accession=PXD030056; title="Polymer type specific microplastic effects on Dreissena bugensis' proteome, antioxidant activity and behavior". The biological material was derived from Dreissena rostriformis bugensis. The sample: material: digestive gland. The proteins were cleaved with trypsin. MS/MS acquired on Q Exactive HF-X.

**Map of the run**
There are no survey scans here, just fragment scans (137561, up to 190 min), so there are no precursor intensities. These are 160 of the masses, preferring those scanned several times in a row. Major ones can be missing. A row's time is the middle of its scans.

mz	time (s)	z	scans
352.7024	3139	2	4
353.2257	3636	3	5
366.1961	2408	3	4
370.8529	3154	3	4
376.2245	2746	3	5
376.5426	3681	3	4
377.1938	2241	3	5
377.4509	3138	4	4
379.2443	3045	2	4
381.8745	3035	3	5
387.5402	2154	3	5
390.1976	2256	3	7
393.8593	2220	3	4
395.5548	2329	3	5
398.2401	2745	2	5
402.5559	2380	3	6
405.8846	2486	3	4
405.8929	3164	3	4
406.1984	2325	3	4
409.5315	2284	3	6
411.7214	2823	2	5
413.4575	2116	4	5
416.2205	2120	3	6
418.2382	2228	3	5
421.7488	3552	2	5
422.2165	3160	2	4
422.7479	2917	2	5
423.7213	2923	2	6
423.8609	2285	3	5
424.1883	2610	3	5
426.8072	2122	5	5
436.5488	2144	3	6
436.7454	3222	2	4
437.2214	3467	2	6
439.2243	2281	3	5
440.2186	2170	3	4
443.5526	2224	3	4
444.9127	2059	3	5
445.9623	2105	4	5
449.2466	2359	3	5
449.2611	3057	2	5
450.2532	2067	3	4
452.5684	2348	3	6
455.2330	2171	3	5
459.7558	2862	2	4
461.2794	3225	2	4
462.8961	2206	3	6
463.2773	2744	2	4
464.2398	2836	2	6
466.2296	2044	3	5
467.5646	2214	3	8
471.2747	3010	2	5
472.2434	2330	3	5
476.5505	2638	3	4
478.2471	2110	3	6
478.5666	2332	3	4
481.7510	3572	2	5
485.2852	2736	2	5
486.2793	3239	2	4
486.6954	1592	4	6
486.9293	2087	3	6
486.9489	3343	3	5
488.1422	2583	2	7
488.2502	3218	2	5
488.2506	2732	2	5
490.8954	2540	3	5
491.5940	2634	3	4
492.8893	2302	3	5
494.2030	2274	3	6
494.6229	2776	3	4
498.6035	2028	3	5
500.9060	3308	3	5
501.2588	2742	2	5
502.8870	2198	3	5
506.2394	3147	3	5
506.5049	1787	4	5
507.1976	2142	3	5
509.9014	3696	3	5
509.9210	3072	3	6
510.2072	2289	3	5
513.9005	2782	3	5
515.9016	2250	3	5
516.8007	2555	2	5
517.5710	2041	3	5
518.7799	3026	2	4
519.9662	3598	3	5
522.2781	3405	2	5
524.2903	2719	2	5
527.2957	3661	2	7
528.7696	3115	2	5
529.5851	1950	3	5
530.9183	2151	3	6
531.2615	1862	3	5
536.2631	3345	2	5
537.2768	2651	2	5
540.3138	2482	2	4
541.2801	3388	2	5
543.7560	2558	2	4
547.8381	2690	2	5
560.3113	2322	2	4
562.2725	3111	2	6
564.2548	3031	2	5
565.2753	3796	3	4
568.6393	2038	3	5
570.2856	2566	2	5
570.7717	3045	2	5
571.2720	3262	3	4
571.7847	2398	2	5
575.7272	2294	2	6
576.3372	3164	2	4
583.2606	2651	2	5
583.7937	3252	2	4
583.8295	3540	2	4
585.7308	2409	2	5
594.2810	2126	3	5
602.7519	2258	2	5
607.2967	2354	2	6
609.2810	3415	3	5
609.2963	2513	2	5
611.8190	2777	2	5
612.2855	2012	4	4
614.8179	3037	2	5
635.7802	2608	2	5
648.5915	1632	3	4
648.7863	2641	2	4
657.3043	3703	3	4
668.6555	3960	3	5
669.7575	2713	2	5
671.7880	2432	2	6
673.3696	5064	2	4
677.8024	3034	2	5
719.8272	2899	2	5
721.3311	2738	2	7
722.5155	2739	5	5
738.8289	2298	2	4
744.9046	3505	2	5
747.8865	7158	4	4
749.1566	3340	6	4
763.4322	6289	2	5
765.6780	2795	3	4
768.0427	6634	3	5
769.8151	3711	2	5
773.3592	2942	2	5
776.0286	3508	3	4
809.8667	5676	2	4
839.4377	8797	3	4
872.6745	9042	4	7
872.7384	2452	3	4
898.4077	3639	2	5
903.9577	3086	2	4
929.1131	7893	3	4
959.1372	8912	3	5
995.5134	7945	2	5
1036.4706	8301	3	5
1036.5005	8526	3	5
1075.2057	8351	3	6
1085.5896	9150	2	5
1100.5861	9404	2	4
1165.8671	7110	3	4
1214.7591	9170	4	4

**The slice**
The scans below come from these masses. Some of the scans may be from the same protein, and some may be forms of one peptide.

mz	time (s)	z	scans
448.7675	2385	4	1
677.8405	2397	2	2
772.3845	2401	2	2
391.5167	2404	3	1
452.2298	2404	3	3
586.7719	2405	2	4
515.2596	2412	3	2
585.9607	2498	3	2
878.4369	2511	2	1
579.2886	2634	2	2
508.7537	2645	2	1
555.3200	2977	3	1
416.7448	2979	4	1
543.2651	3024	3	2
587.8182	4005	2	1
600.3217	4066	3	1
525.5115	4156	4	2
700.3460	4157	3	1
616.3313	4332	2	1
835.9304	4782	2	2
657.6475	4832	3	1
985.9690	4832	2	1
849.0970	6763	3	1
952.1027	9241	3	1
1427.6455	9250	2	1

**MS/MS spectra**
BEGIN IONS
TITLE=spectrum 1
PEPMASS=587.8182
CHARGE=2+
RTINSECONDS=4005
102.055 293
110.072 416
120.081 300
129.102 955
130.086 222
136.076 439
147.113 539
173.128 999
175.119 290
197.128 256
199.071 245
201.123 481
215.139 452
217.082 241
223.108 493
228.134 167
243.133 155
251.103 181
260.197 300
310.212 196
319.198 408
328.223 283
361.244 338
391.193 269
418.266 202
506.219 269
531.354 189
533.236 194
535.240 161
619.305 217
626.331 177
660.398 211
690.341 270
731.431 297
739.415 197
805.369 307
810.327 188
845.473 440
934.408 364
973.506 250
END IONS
Ranking:
#1 LTDQGETVALK (90%)
Labelled peaks: y1-H2O+ = 129.102 | y1+ = 147.113 | b2+ = 215.139 | y8+ = 845.473 | y2+ = 260.197 | Imm-E = 102.055 | b2-H2O+ = 197.128 | y1-NH3+ = 130.086 | y6+ = 660.398 | y5+ = 531.354

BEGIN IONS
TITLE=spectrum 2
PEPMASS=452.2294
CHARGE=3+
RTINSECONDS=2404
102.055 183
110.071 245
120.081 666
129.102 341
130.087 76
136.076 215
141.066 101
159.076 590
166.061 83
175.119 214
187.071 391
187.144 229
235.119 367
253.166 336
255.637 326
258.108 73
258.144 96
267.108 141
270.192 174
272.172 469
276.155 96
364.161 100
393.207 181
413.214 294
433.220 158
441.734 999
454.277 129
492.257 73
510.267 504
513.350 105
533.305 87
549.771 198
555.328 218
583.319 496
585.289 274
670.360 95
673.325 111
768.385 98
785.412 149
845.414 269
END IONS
Ranking:
#1 LRPSEFDPHEK (99%)
Labelled peaks: Imm-F = 120.081 | y4+ = 510.267 | b5+ = 583.319 | internal PH = 235.119 | y1-H2O+ = 129.102 | b2-NH3+ = 253.166 | y4++ = 255.637 | y3+ = 413.214 | b7+ = 845.414 | Imm-H = 110.071 | a5+ = 555.328 | b3-H2O++ = 175.119 | Imm-E = 102.055 | b2+ = 270.192 | internal HE = 267.108 | b4+ = 454.277 | internal PHE = 364.161 | y2+ = 276.155 | y2-H2O+ = 258.144 | y1-NH3+ = 130.087 | y4-H2O+ = 492.257

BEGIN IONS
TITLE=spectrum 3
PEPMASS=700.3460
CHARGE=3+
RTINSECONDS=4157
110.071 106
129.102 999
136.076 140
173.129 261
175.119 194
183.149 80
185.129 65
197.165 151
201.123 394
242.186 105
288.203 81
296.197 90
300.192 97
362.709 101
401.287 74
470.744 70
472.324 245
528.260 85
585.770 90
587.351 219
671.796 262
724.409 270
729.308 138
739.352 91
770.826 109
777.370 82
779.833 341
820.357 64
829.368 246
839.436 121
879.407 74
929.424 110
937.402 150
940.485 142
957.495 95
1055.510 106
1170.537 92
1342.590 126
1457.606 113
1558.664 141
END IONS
Ranking:
#1 KITVVTDGDDDTDHDALLR (99%)
Labelled peaks: internal TV = 201.123 | y14++ = 779.833 | y6+ = 724.409 | y12++ = 671.796 | internal TV-CO = 173.129 | y15++ = 829.368 | y4+ = 472.324 | y5+ = 587.351 | y1+ = 175.119 | y8+ = 940.485 | y14+ = 1558.664 | y13++ = 729.308 | y12+ = 1342.590 | y7+ = 839.436 | y13+ = 1457.606 | y17++ = 929.424 | y14-H2O++ = 770.826 | Imm-H = 110.071 | y9+ = 1055.510 | b2+ = 242.186 | y6++ = 362.709 | internal TVV = 300.192 | y10+ = 1170.537 | y10++ = 585.770 | y9++ = 528.260 | y2+ = 288.203 | y3+ = 401.287 | y8++ = 470.744 | internal AL = 185.129 | y15-H2O++ = 820.357

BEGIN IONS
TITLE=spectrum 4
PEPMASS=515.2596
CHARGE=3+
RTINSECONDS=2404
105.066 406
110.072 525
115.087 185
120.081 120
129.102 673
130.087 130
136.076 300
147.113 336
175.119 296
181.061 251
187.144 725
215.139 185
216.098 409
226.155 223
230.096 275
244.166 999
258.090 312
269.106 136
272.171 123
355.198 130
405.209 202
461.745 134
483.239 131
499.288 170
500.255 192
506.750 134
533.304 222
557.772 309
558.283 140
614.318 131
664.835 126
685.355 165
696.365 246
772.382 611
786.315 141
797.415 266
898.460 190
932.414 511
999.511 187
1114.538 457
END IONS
Ranking:
#1 SQTIDTTTYKTER (99%)
Labelled peaks: p++ = 772.382 | y9+ = 1114.538 | b2+ = 216.098 | y9++ = 557.772 | Imm-Y = 136.076 | y1+ = 175.119 | y6+ = 797.415 | y5+ = 696.365 | y4+ = 533.304 | y3+ = 405.209 | y8++ = 500.255 | y7+ = 898.460 | y8+ = 999.511 | y10++ = 614.318 | y11++ = 664.835

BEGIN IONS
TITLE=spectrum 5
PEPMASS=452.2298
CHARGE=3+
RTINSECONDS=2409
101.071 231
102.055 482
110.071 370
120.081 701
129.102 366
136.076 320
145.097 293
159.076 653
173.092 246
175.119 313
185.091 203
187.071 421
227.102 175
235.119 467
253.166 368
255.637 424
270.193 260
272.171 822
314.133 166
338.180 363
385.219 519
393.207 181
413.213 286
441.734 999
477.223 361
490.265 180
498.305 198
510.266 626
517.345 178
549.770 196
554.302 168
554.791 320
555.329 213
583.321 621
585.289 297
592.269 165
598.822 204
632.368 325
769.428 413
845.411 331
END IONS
The same precursor as scan 2 and at about the same time. The peaks in common include scan 2's b2+, b5+, b7+, y3+, y4+ and y4++.
Ranking:
#1 LRPSEFDPHEK (90%)
Labelled peaks: Imm-F = 120.081 | y4+ = 510.266 | b5+ = 583.321 | Imm-E = 102.055 | y4++ = 255.637 | Imm-H = 110.071 | b2-NH3+ = 253.166 | y1-H2O+ = 129.102 | b7+ = 845.411 | b3-H2O++ = 175.119 | y3+ = 413.213 | b2+ = 270.193 | internal PSE = 314.133

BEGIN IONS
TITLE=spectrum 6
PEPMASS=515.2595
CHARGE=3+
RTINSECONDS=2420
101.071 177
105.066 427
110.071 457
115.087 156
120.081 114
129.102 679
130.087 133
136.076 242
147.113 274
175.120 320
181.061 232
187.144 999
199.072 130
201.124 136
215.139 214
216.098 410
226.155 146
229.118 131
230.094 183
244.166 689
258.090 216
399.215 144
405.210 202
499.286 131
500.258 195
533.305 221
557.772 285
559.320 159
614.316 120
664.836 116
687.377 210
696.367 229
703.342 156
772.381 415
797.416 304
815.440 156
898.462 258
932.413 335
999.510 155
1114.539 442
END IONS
The same precursor as scan 4 and at about the same time. Shared peaks include scan 4's y6+, y7+, y8+, y8++, y9+, y9++, y10++ and y11++.
Ranking:
#1 SQTIDTTTYKTER (99%)
Labelled peaks: y9+ = 1114.539 | p++ = 772.381 | b2+ = 216.098 | y1+ = 175.120 | y6+ = 797.416 | y9++ = 557.772 | y7+ = 898.462 | Imm-Y = 136.076 | y5+ = 696.367 | y4+ = 533.305 | y3+ = 405.210 | y8++ = 500.258 | Imm-Q = 101.071 | y8+ = 999.510 | y6++ = 399.215 | b2-NH3+ = 199.072 | y10++ = 614.316 | y11++ = 664.836

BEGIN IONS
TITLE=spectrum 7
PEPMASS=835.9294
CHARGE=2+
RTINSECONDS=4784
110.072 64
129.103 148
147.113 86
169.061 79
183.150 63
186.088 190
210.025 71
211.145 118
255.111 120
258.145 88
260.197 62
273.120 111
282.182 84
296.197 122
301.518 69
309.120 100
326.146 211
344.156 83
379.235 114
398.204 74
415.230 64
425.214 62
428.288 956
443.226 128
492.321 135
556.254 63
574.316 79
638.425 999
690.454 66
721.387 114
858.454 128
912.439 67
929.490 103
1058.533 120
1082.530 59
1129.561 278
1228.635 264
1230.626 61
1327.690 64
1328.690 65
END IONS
Ranking:
#1 GQSAVVAEAHFLENAK (99%)
Labelled peaks: y10+ = 1129.561 | y11+ = 1228.635 | b4-H2O+ = 326.146 | b2+ = 186.088 | y1-H2O+ = 129.103 | y7+ = 858.454 | b5+ = 443.226 | y9+ = 1058.533 | b3-H2O+ = 255.111 | y6+ = 721.387 | b3+ = 273.120 | y8+ = 929.490 | internal SAV = 258.145 | y1+ = 147.113 | b4+ = 344.156 | y5+ = 574.316 | b2-NH3+ = 169.061 | y12+ iso1 = 1328.690 | Imm-H = 110.072 | y12+ = 1327.690 | a5+ = 415.230 | b5-H2O+ = 425.214

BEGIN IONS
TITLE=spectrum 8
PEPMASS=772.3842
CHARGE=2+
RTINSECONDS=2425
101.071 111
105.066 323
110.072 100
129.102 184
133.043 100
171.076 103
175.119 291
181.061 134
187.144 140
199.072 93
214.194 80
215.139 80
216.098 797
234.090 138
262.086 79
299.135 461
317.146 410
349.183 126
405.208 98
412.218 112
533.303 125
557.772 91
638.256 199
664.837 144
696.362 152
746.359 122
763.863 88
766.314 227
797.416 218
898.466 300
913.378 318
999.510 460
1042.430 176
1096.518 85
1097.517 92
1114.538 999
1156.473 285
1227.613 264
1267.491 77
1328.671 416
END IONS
The same neutral mass as scan 6, in a different charge state and at about the same time. The peaks in common include scan 6's y4+, y5+, y6+, y7+, y8+, y9+, y9++ and y11++.
Ranking:
#1 SQTIDTTTYKTER (99%)
Labelled peaks: y9+ = 1114.538 | b2+ = 216.098 | b3-H2O+ = 299.135 | y8+ = 999.510 | y11+ = 1328.671 | b3+ = 317.146 | y7+ = 898.466 | y1+ = 175.119 | y10+ = 1227.613 | y6+ = 797.416 | y5+ = 696.362 | y11++ = 664.837 | internal TI-CO = 187.144 | y4+ = 533.303 | b4-H2O+ = 412.218 | Imm-Q = 101.071 | y3+ = 405.208 | b2-NH3+ = 199.072 | y9-NH3+ = 1097.517 | y9++ = 557.772 | p-NH3++ = 763.863 | y9-H2O+ = 1096.518 | internal TI = 215.139

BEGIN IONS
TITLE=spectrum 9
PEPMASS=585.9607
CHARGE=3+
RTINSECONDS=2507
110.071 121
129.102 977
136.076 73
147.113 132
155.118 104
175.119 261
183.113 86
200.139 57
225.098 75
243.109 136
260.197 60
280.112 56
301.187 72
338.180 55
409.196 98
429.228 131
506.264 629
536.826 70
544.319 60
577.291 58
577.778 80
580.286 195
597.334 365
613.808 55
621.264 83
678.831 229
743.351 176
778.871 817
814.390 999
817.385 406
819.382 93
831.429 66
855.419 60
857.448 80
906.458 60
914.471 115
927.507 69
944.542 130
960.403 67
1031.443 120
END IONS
Ranking:
#1 KAAEMVDREEPPVER (99%)
Labelled peaks: y14++ = 814.390 | y13++ = 778.871 | y8++ = 506.264 | y5+ = 597.334 | y1+ = 175.119 | y11++ = 678.831 | p-NH3+++ = 580.286 | y12++ = 743.351 | b2-NH3+ = 183.113 | y7+ = 855.419 | b2+ = 200.139

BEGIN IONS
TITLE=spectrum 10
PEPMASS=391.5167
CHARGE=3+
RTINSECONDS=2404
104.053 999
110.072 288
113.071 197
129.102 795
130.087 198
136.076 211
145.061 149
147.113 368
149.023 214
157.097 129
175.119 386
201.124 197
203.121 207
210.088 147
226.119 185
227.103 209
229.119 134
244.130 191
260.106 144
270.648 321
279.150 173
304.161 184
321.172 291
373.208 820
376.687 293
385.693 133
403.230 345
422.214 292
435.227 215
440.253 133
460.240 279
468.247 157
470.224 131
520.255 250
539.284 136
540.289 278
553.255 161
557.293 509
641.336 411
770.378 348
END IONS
Ranking:
#1 DGMVETHVER (99%)
Labelled peaks: Imm-M = 104.053 | y5+ = 641.336 | y1+ = 175.119 | y6+ = 770.378 | y3+ = 403.230 | y4++ = 270.648 | y6-H2O++ = 376.687 | y5++ = 321.172 | Imm-H = 110.072 | y4+ = 540.289 | y9-H2O++ = 520.255 | y7++ = 435.227 | internal VE-CO = 201.124 | y2+ = 304.161 | a2+ = 145.061 | internal VE = 229.119 | y6++ = 385.693

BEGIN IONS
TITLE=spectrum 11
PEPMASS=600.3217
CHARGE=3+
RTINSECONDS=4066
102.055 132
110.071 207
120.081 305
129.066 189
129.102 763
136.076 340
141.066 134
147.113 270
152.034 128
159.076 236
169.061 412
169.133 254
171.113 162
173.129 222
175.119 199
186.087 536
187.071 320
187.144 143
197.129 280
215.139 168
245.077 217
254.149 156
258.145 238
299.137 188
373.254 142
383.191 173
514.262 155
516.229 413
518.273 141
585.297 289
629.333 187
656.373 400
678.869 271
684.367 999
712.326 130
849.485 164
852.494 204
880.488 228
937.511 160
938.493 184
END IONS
Relative to scan 7, the neutral mass is about 128.10 Da heavier. Recurring here: that scan's b2+ and y1+. Moved by the same mass: scan 7's y6+ to 849.485 (y7+ here).
Ranking:
#1 GQSAVVAEAHFLENAKK (90%)
Labelled peaks: y1-H2O+ = 129.102 | b2+ = 186.087 | b2-NH3+ = 169.061 | Imm-F = 120.081 | y10-NH3++ = 585.297 | y12++ = 678.869 | y1+ = 147.113 | internal SAV = 258.145 | Imm-H = 110.071 | y11++ = 629.333 | y7+ = 849.485 | Imm-E = 102.055
Further peaks fit a co-eluting peptide: RLEDAVPVGED, 2+, precursor 600.30. Ions: b4+ = 514.262 | y5+ = 516.229 | b6+ = 684.367 | b8+ = 880.488 | b9+ = 937.511

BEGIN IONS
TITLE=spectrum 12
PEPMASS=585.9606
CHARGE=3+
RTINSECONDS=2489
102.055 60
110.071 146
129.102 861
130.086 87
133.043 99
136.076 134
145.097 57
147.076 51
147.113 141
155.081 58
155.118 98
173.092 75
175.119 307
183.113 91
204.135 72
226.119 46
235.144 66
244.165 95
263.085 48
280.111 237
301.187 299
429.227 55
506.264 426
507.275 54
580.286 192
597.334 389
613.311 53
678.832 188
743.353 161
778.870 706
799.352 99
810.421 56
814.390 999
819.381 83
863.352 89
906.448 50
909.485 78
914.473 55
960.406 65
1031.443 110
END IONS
The same precursor as scan 9 and at about the same time. Shared peaks include that scan's y1+, y5+, y8++, y11++, y12++, y13++ and y14++.
Ranking:
#1 KAAEMVDREEPPVER (99%)
Labelled peaks: y14++ = 814.390 | y13++ = 778.870 | y8++ = 506.264 | y5+ = 597.334 | y1+ = 175.119 | y11++ = 678.832 | y12++ = 743.353 | b2-NH3+ = 183.113 | Imm-E = 102.055 | y10++ = 613.311

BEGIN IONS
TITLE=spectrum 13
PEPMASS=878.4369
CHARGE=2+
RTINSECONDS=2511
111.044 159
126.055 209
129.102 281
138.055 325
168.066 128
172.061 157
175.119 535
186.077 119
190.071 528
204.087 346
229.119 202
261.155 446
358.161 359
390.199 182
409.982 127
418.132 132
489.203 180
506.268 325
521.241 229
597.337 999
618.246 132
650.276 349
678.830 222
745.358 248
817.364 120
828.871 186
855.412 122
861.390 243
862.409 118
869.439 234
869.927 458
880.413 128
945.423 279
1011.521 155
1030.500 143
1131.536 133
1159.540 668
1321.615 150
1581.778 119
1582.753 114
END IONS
Same neutral mass as scan 12, in a different charge state and at about the same time. Recurring here: that scan's y1+, y5+, y8++ and y11++.
Ranking:
#1 KAAEMVDREEPPVER (90%)
Labelled peaks: y5+ = 597.337 | b10+ = 1159.540 | y1+ = 175.119 | p-NH3++ = 869.927 | y8++ = 506.268 | b7+ = 745.358 | p-H2O++ = 869.439 | y11++ = 678.830 | internal VE = 229.119 | y8+ = 1011.521 | b9+ = 1030.500 | y7+ = 855.412 | b14+ = 1581.778

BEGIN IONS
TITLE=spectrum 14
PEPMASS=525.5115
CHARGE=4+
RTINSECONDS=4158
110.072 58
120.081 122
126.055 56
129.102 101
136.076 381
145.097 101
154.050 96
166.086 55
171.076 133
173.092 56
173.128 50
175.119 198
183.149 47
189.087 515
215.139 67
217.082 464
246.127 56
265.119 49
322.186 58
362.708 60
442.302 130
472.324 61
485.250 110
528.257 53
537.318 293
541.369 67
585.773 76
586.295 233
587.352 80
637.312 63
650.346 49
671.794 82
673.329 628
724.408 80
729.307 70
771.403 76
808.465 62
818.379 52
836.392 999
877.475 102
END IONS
The same neutral mass as scan 3, at another charge and at about the same time. Shared peaks include scan 3's y4+, y5+, y6+, y6++, y9++, y10++, y12++ and y13++.
Ranking:
#1 KITVVTDGDDDTDHDALLR (99%)
Labelled peaks: y1+ = 175.119 | b4+ = 442.302 | y12++ = 671.794 | y6+ = 724.408 | y5+ = 587.352 | y10++ = 585.773 | y13++ = 729.307 | b5+ = 541.369 | y4+ = 472.324 | y6++ = 362.708 | Imm-H = 110.072 | y9++ = 528.257

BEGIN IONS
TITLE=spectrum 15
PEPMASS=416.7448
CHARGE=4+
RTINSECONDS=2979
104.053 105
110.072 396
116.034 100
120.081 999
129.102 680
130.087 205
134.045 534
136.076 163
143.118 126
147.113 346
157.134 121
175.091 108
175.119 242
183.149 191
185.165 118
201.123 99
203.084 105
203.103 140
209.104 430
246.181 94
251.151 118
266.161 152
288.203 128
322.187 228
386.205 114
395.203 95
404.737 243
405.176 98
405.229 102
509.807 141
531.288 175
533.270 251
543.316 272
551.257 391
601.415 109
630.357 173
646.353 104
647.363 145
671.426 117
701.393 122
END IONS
Ranking:
#1 KQEFLPLHKPEAVK (99%)
Labelled peaks: b2-H2O++ = 120.081 | y1-H2O+ = 129.102 | Imm-H = 110.072 | y1+ = 147.113 | y5+ = 543.316 | b4+ = 533.270 | y7++ = 404.737 | y1-NH3+ = 130.087 | y9++ = 509.807 | b12-NH3++ = 701.393 | b3+ = 386.205 | b5+ = 646.353 | internal QEF = 405.176 | y2+ = 246.181

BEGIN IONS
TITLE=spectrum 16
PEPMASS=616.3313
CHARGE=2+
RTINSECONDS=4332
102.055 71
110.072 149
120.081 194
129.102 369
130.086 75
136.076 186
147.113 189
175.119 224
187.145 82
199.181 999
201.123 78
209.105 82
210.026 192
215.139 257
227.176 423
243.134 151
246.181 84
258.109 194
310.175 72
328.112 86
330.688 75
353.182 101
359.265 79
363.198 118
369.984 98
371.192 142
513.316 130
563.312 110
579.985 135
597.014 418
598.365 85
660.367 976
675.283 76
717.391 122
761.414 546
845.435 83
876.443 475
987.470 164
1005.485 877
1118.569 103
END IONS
Ranking:
#1 LLQ(deam)DTPSITSR (99%)
Labelled peaks: a2+ = 199.181 | y6+ = 660.367 | y9+ = 1005.485 | y7+ = 761.414 | y8+ = 876.443 | b2+ = 227.176 | internal IT = 215.139 | y1+ = 175.119 | y9-H2O+ = 987.470 | internal LQ(deam) = 243.134 | y3+ = 363.198 | y5+ = 563.312 | y10+ = 1118.569 | internal IT-CO = 187.145 | internal SI = 201.123 | y6++ = 330.688

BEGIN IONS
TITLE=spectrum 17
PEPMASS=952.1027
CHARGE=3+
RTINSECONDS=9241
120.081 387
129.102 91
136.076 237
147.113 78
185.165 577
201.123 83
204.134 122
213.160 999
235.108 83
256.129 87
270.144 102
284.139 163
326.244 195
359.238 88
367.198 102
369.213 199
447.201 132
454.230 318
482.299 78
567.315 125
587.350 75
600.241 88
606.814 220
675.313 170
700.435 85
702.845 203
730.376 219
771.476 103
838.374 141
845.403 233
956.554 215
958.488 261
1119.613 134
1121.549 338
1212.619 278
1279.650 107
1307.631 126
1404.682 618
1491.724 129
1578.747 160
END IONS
Ranking:
#1 DC(cam)GPGLGYLNDFDFAPNQNQELLEK (60%)
#2 something unlisted (40%)
Labelled peaks: Imm-F = 120.081 | y10+ = 1212.619 | Imm-Y = 136.076 | y10++ = 606.814 | y1-H2O+ = 129.102 | b6+ = 600.241 | y1+ = 147.113
Further peaks fit a co-eluting peptide: VLLSSPWYLDYISYGK, 2+, precursor 952.49. Ions: y2+ = 204.134 | b2+ = 213.160 | b3+ = 326.244 | y3+ = 367.198 | y4+ = 454.230 | y5+ = 567.315 | y6+ = 730.376 | y7+ = 845.403 | y8+ = 958.488 | y9+ = 1121.549 | y10+ = 1307.631 | y11+ = 1404.682 | y12+ = 1491.724 | y13+ = 1578.747

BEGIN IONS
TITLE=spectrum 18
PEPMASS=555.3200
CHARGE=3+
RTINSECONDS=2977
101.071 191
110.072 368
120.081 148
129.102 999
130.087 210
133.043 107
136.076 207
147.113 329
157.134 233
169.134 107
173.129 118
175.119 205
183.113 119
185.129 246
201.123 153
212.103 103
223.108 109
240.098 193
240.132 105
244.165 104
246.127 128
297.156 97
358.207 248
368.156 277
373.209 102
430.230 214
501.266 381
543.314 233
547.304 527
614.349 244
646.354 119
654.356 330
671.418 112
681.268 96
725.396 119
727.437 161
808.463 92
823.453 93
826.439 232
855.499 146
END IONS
Same neutral mass as scan 15, in a different charge state and at about the same time. Recurring here: scan 15's b5+, y1+ and y5+.
Ranking:
#1 KQEFLPLHKPEAVK (90%)
Labelled peaks: y1-H2O+ = 129.102 | Imm-H = 110.072 | y1+ = 147.113 | a3+ = 358.207 | y5+ = 543.314 | y1-NH3+ = 130.087 | Imm-Q = 101.071 | b2-H2O++ = 120.081 | b6-H2O+ = 725.396 | b5+ = 646.354 | y6+ = 671.418 | b2-NH3+ = 240.132 | y7+ = 808.463

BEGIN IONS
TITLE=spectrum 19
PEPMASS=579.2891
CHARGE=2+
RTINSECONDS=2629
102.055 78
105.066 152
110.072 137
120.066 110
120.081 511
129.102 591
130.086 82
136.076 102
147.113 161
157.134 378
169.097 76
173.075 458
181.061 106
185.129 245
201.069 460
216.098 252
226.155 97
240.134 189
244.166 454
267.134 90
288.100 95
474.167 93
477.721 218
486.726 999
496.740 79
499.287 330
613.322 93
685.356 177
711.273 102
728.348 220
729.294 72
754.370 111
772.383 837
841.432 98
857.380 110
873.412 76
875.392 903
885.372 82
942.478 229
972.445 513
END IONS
Relative to scan 8, the neutral mass is about 386.19 Da lighter. Shared peaks include scan 8's b2+. Shifted by that mass: scan 8's y4+ to 147.113 (y1+ here), y8+ to 613.322 (y5+ here), y9+ to 728.348 (y6+ here), y10+ to 841.432 (y7+ here), y11+ to 942.478 (y8+ here).
Ranking:
#1 SQTIDTTTYK (90%)
Labelled peaks: y1-H2O+ = 129.102 | b2+ = 216.098 | y8+ = 942.478 | y6+ = 728.348 | y1+ = 147.113 | Imm-Y = 136.076 | y7+ = 841.432 | y5+ = 613.322 | y1-NH3+ = 130.086

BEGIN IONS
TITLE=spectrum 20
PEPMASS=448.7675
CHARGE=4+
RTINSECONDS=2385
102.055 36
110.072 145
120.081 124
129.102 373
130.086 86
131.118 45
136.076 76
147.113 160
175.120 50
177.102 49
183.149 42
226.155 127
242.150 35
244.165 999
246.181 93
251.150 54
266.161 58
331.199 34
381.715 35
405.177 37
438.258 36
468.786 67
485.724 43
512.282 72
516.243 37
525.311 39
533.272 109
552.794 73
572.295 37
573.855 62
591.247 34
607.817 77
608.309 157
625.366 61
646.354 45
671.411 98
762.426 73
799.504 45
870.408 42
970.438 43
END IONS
Relative to scan 15, this peptide measures about 128.09 Da heavier. Shared peaks include that scan's b4+, b5+ and y1+. Moved by the same mass, divided by the ion's charge: that scan's y5+ to 671.411 (y6+ here), y7++ to 468.786 (y8++ here), y9++ to 573.855 (y10++ here).
Ranking:
#1 KQEFLPLHKPEAVKK (90%)
Labelled peaks: y1-H2O+ = 129.102 | y1+ = 147.113 | Imm-H = 110.072 | b2-H2O++ = 120.081 | b4+ = 533.272 | y6+ = 671.411 | y1-NH3+ = 130.086 | y8++ = 468.786 | y10++ = 573.855 | b5+ = 646.354 | y7+ = 799.504 | internal QEF = 405.177 | b4-NH3+ = 516.243 | Imm-E = 102.055

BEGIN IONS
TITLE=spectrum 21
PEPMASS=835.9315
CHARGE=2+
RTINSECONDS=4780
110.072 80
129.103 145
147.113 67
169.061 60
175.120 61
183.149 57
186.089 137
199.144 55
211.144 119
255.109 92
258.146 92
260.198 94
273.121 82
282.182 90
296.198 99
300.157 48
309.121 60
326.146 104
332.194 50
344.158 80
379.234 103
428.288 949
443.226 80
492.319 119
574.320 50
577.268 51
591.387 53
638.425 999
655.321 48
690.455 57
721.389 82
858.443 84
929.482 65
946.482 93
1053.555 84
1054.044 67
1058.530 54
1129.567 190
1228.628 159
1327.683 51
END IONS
The same precursor as scan 7 and at about the same time. The peaks in common include that scan's y1+, y5+, y6+, y7+, y8+, y9+, y10+ and y11+.
Ranking:
#1 GQSAVVAEAHFLENAK (99%)
Labelled peaks: y10+ = 1129.567 | y11+ = 1228.628 | y1-H2O+ = 129.103 | b2+ = 186.089 | b4-H2O+ = 326.146 | b3-H2O+ = 255.109 | internal SAV = 258.146 | y7+ = 858.443 | y6+ = 721.389 | b3+ = 273.121 | b5+ = 443.226 | Imm-H = 110.072 | b4+ = 344.158 | y1+ = 147.113 | y8+ = 929.482 | b2-NH3+ = 169.061 | y9+ = 1058.530 | y3+ = 332.194 | y5+ = 574.320 | internal VAE = 300.157

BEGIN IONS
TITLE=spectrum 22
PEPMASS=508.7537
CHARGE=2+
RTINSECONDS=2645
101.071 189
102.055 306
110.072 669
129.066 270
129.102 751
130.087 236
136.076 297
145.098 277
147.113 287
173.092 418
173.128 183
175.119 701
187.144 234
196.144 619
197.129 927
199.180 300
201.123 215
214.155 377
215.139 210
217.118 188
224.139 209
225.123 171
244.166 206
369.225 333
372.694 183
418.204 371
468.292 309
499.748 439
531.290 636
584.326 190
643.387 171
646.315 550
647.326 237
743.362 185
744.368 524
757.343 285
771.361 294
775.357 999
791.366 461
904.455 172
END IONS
Ranking:
#1 QIEDLNER (99%)
Labelled peaks: y6+ = 775.357 | y1+ = 175.119 | y4+ = 531.290 | y5+ = 646.315 | p-H2O++ = 499.748 | a2+ = 214.155 | y3+ = 418.204 | Imm-E = 102.055 | y6-H2O+ = 757.343 | b2-H2O+ = 224.139 | a1+ = 101.071 | b2-NH3+ = 225.123

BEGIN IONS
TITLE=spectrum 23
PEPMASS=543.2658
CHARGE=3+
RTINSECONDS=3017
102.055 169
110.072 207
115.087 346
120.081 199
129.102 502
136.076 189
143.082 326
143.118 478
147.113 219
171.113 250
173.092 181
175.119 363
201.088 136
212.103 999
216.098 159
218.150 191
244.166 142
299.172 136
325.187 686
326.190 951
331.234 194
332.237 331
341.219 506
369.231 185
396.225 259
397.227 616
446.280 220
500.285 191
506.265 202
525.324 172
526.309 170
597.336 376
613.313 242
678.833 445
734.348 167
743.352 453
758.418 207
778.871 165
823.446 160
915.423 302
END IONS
Compared with scan 13, this peptide measures about 128.08 Da lighter. Recurring here: that scan's y1+, y5+, y8++ and y11++.
Ranking:
#1 AAEMVDREEPPVER (99%)
Labelled peaks: y12++ = 743.352 | y11++ = 678.833 | y5+ = 597.336 | y1+ = 175.119 | a2+ = 115.087 | b2+ = 143.082 | y10++ = 613.313 | y8++ = 506.265 | y4+ = 500.285 | Imm-E = 102.055 | y12-H2O++ = 734.348 | y13++ = 778.871 | y5++ = 299.172

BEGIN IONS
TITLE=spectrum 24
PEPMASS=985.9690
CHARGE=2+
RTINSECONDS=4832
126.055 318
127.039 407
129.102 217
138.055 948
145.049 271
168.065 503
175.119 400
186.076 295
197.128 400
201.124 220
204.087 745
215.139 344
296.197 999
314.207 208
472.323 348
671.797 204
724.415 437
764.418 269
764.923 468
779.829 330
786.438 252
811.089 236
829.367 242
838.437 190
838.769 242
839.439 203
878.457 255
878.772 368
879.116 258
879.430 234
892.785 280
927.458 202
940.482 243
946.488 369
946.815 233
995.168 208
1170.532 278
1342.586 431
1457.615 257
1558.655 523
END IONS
Against scan 3, the neutral mass is about 128.09 Da lighter. Shared peaks include that scan's y8+, y10+, y12+, y12++, y13+, y14+, y14++ and y15++.
Ranking:
#1 ITVVTDGDDDTDHDALLR (99%)
Labelled peaks: b3-H2O+ = 296.197 | y14+ = 1558.655 | y6+ = 724.415 | y12+ = 1342.586 | y1+ = 175.119 | b2-H2O+ = 197.128 | y4+ = 472.323 | b2+ = 215.139 | y14++ = 779.829 | y10+ = 1170.532 | y13+ = 1457.615 | y8+ = 940.482 | y15++ = 829.367 | internal TV = 201.124 | b3+ = 314.207 | y12++ = 671.797 | y7+ = 839.439

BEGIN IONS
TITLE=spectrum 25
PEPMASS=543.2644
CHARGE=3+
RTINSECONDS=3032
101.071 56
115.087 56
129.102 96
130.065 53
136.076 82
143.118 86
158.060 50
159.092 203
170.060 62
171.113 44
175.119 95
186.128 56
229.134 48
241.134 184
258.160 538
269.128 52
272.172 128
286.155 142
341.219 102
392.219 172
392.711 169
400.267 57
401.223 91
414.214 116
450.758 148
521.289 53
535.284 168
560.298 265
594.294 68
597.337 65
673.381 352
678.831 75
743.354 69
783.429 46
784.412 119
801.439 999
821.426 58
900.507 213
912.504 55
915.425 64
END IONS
The same precursor as scan 23 and at about the same time. Recurring here: scan 23's y1+, y5+, y11++ and y12++.
Ranking:
#1 AAEMVDREEPPVER (90%)
Labelled peaks: y2-H2O+ = 286.155 | y1+ = 175.119 | y11++ = 678.831 | y12++ = 743.354 | y5+ = 597.337 | a2+ = 115.087

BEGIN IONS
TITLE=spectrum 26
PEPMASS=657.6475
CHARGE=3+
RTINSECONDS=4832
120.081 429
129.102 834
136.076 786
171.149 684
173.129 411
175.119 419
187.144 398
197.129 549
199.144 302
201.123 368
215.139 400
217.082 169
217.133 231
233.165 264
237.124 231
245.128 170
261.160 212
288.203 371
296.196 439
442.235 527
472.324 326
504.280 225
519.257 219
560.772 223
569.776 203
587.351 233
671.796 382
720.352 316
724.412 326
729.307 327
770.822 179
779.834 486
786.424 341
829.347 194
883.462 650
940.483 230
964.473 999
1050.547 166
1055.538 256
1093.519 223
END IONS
The same neutral mass as scan 24, at another charge and at about the same time. Shared peaks include that scan's b2+, y1+, y4+, y6+, y8+, y12++ and y14++.
Ranking:
#1 ITVVTDGDDDTDHDALLR (99%)
Labelled peaks: b2-H2O+ = 197.129 | y14++ = 779.834 | b3-H2O+ = 296.196 | y1+ = 175.119 | b2+ = 215.139 | a2+ = 187.144 | y12++ = 671.796 | y2+ = 288.203 | y13++ = 729.307 | y4+ = 472.324 | y6+ = 724.412 | y5+ = 587.351 | y8+ = 940.483 | y9-H2O++ = 519.257 | y14-H2O++ = 770.822

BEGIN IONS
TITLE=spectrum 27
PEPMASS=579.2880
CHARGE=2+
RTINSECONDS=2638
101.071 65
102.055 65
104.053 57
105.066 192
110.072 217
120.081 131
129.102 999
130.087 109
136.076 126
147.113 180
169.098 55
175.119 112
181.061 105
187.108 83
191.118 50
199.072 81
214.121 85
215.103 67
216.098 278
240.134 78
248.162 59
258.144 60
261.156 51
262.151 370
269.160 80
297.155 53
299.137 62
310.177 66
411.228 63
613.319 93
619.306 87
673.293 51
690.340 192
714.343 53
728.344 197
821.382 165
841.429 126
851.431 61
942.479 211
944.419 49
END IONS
The same precursor as scan 19 and at about the same time. Recurring here: that scan's b2+, y1+, y5+, y6+, y7+ and y8+.
Ranking:
#1 SQTIDTTTYK (99%)
Labelled peaks: y1-H2O+ = 129.102 | b2+ = 216.098 | y8+ = 942.479 | y6+ = 728.344 | y1+ = 147.113 | y7+ = 841.429 | Imm-Y = 136.076 | y1-NH3+ = 130.087 | y5+ = 613.319 | b2-NH3+ = 199.072 | y2+ = 310.177 | Imm-Q = 101.071 | y3+ = 411.228 | b3-H2O+ = 299.137

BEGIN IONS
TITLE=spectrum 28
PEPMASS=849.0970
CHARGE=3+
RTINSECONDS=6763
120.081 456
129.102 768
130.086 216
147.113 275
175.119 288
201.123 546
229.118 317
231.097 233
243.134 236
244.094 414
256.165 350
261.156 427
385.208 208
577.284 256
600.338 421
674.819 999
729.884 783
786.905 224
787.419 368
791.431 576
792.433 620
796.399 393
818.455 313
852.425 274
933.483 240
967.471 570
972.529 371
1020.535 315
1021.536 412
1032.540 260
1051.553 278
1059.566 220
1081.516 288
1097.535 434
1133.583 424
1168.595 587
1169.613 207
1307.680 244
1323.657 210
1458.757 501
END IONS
Ranking:
#1 AAIEQVTEMNPDLTVDKIEC(cam)IR (99%)
Labelled peaks: y12++ = 729.884 | y16++ = 967.471 | y12+ = 1458.757 | b3+ = 256.165 | y6+ = 818.455 | y1+ = 175.119 | y14++ = 852.425 | y8+ = 1032.540 | y7+ = 933.483 | y13++ = 786.905 | b4+ = 385.208

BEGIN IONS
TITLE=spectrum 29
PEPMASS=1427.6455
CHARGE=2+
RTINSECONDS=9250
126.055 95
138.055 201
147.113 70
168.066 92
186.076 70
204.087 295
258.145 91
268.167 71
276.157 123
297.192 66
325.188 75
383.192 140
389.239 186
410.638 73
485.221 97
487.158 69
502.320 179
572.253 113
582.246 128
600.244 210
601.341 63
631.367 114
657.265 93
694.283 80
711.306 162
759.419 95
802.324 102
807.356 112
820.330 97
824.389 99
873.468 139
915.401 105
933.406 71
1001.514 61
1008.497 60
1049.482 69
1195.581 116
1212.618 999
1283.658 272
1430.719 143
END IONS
Ranking:
#1 DC(cam)GPGLGYLNDFDFAPNQNQELLEK (99%)
Labelled peaks: y10+ = 1212.618 | y11+ = 1283.658 | b6+ = 600.244 | y3+ = 389.239 | y4+ = 502.320 | internal PNQNQE = 711.306 | y12+ = 1430.719 | y7+ = 873.468 | y2+ = 276.157 | y10-NH3+ = 1195.581 | y5+ = 631.367 | b9-H2O+ = 915.401 | b8-H2O+ = 802.324 | b8+ = 820.330 | y6+ = 759.419 | b7+ = 657.265 | y2-H2O+ = 258.145 | internal GPGL = 325.188 | internal PGL = 268.167 | b9+ = 933.406 | y1+ = 147.113 | b5+ = 487.158 | y8+ = 1001.514

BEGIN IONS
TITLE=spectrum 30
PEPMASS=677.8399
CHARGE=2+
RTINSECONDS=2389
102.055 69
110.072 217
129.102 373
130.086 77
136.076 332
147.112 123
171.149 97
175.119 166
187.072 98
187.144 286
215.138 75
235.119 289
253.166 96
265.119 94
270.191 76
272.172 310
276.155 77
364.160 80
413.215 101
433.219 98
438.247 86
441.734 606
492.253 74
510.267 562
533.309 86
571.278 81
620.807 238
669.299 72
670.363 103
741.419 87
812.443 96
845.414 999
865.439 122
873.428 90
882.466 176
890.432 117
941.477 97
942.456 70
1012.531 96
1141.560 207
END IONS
The same neutral mass as scan 2, at another charge and at about the same time. Shared peaks include that scan's b2+, b7+, y2+, y3+ and y4+.
Ranking:
#1 LRPSEFDPHEK (99%)
Labelled peaks: b7+ = 845.414 | y4+ = 510.267 | y1-H2O+ = 129.102 | Imm-H = 110.072 | y1+ = 147.112 | y3+ = 413.215 | b2-NH3+ = 253.166 | internal PHE = 364.160 | y1-NH3+ = 130.086 | y2+ = 276.155 | b2+ = 270.191 | y4-H2O+ = 492.253 | b8+ = 942.456 | Imm-E = 102.055

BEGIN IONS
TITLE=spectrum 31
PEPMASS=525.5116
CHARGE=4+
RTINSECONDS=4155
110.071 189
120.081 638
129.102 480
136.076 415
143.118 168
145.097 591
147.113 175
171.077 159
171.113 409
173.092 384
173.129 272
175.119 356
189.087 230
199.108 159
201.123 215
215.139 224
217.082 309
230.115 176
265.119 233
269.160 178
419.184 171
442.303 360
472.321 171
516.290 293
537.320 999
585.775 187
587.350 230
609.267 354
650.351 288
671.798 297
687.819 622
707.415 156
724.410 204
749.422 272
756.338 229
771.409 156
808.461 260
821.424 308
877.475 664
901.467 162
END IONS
Same precursor as scan 14 and at about the same time. Shared peaks include scan 14's b4+, y1+, y4+, y5+, y6+, y10++ and y12++.
Ranking:
#1 KITVVTDGDDDTDHDALLR (90%)
Labelled peaks: b4+ = 442.303 | y1+ = 175.119 | y7-H2O+ = 821.424 | y12++ = 671.798 | y5+ = 587.350 | y6+ = 724.410 | Imm-H = 110.071 | y10++ = 585.775 | y4+ = 472.321

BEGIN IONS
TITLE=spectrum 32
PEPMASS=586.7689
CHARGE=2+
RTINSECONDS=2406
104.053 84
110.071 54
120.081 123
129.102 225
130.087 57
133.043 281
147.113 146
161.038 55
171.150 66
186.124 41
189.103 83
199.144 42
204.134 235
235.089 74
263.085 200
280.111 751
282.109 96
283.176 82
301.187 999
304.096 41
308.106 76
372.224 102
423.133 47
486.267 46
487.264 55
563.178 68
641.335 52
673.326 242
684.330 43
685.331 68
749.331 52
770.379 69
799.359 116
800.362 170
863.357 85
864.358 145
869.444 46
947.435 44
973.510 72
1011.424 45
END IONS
Ranking:
#1 DGMVETHVER (90%)
Labelled peaks: Imm-M = 104.053 | y6+ = 770.379 | Imm-H = 110.071 | y5+ = 641.335 | y7+ = 869.444 | b3+ = 304.096

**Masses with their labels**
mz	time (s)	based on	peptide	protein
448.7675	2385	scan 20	KQEFLPLHKPEAVKK	FERM domain-containing protein (A0A9D4R008)
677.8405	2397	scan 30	LRPSEFDPHEK	FERM domain-containing protein (A0A9D4R008)
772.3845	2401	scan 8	SQTIDTTTYKTER	FERM domain-containing protein (A0A9D4R008)
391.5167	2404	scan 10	DGMVETHVER	FERM domain-containing protein (A0A9D4R008)
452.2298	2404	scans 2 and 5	LRPSEFDPHEK	FERM domain-containing protein (A0A9D4R008)
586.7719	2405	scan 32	DGMVETHVER	FERM domain-containing protein (A0A9D4R008)
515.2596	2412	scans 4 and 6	SQTIDTTTYKTER	FERM domain-containing protein (A0A9D4R008)
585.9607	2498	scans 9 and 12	KAAEMVDREEPPVER	FERM domain-containing protein (A0A9D4R008)
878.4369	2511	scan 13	KAAEMVDREEPPVER	FERM domain-containing protein (A0A9D4R008)
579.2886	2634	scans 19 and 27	SQTIDTTTYK	FERM domain-containing protein (A0A9D4R008)
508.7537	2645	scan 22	QIEDLNER	FERM domain-containing protein (A0A9D4R008)
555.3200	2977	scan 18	KQEFLPLHKPEAVK	FERM domain-containing protein (A0A9D4R008)
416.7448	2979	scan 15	KQEFLPLHKPEAVK	FERM domain-containing protein (A0A9D4R008)
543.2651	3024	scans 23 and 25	AAEMVDREEPPVER	FERM domain-containing protein (A0A9D4R008)
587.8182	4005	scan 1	LTDQGETVALK	-
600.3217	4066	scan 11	GQSAVVAEAHFLENAKK	FERM domain-containing protein (A0A9D4R008)
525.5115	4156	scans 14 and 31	KITVVTDGDDDTDHDALLR	FERM domain-containing protein (A0A9D4R008)
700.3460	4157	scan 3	KITVVTDGDDDTDHDALLR	FERM domain-containing protein (A0A9D4R008)
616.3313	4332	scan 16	LLQ(deam)DTPSITSR	FERM domain-containing protein (A0A9D4R008)
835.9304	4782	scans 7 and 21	GQSAVVAEAHFLENAK	FERM domain-containing protein (A0A9D4R008)
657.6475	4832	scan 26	ITVVTDGDDDTDHDALLR	FERM domain-containing protein (A0A9D4R008)
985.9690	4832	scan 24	ITVVTDGDDDTDHDALLR	FERM domain-containing protein (A0A9D4R008)
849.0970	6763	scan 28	AAIEQVTEMNPDLTVDKIEC(cam)IR	FERM domain-containing protein (A0A9D4R008)
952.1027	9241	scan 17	DC(cam)GPGLGYLNDFDFAPNQNQELLEK (uncertain)	FERM domain-containing protein (A0A9D4R008), if the peptide is right
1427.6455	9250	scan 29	DC(cam)GPGLGYLNDFDFAPNQNQELLEK	FERM domain-containing protein (A0A9D4R008)

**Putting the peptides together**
- Scans 2, 3, 4, 5, 6, 7, 8, 9, 10, 11, 12, 13, 14, 15, 16, 18, 19, 20, 21, 22, 23, 24, 25, 26, 27, 28, 29, 30, 31 and 32: 16 peptides of FERM domain-containing protein (DPMN_091496, A0A9D4R008, Dreissena polymorpha). These scans cover residues 67-91, 101-117, 176-186, 245-259, 328-338, 813-827 and 924-995 of its 995 residues. Scan 17 may belong here too.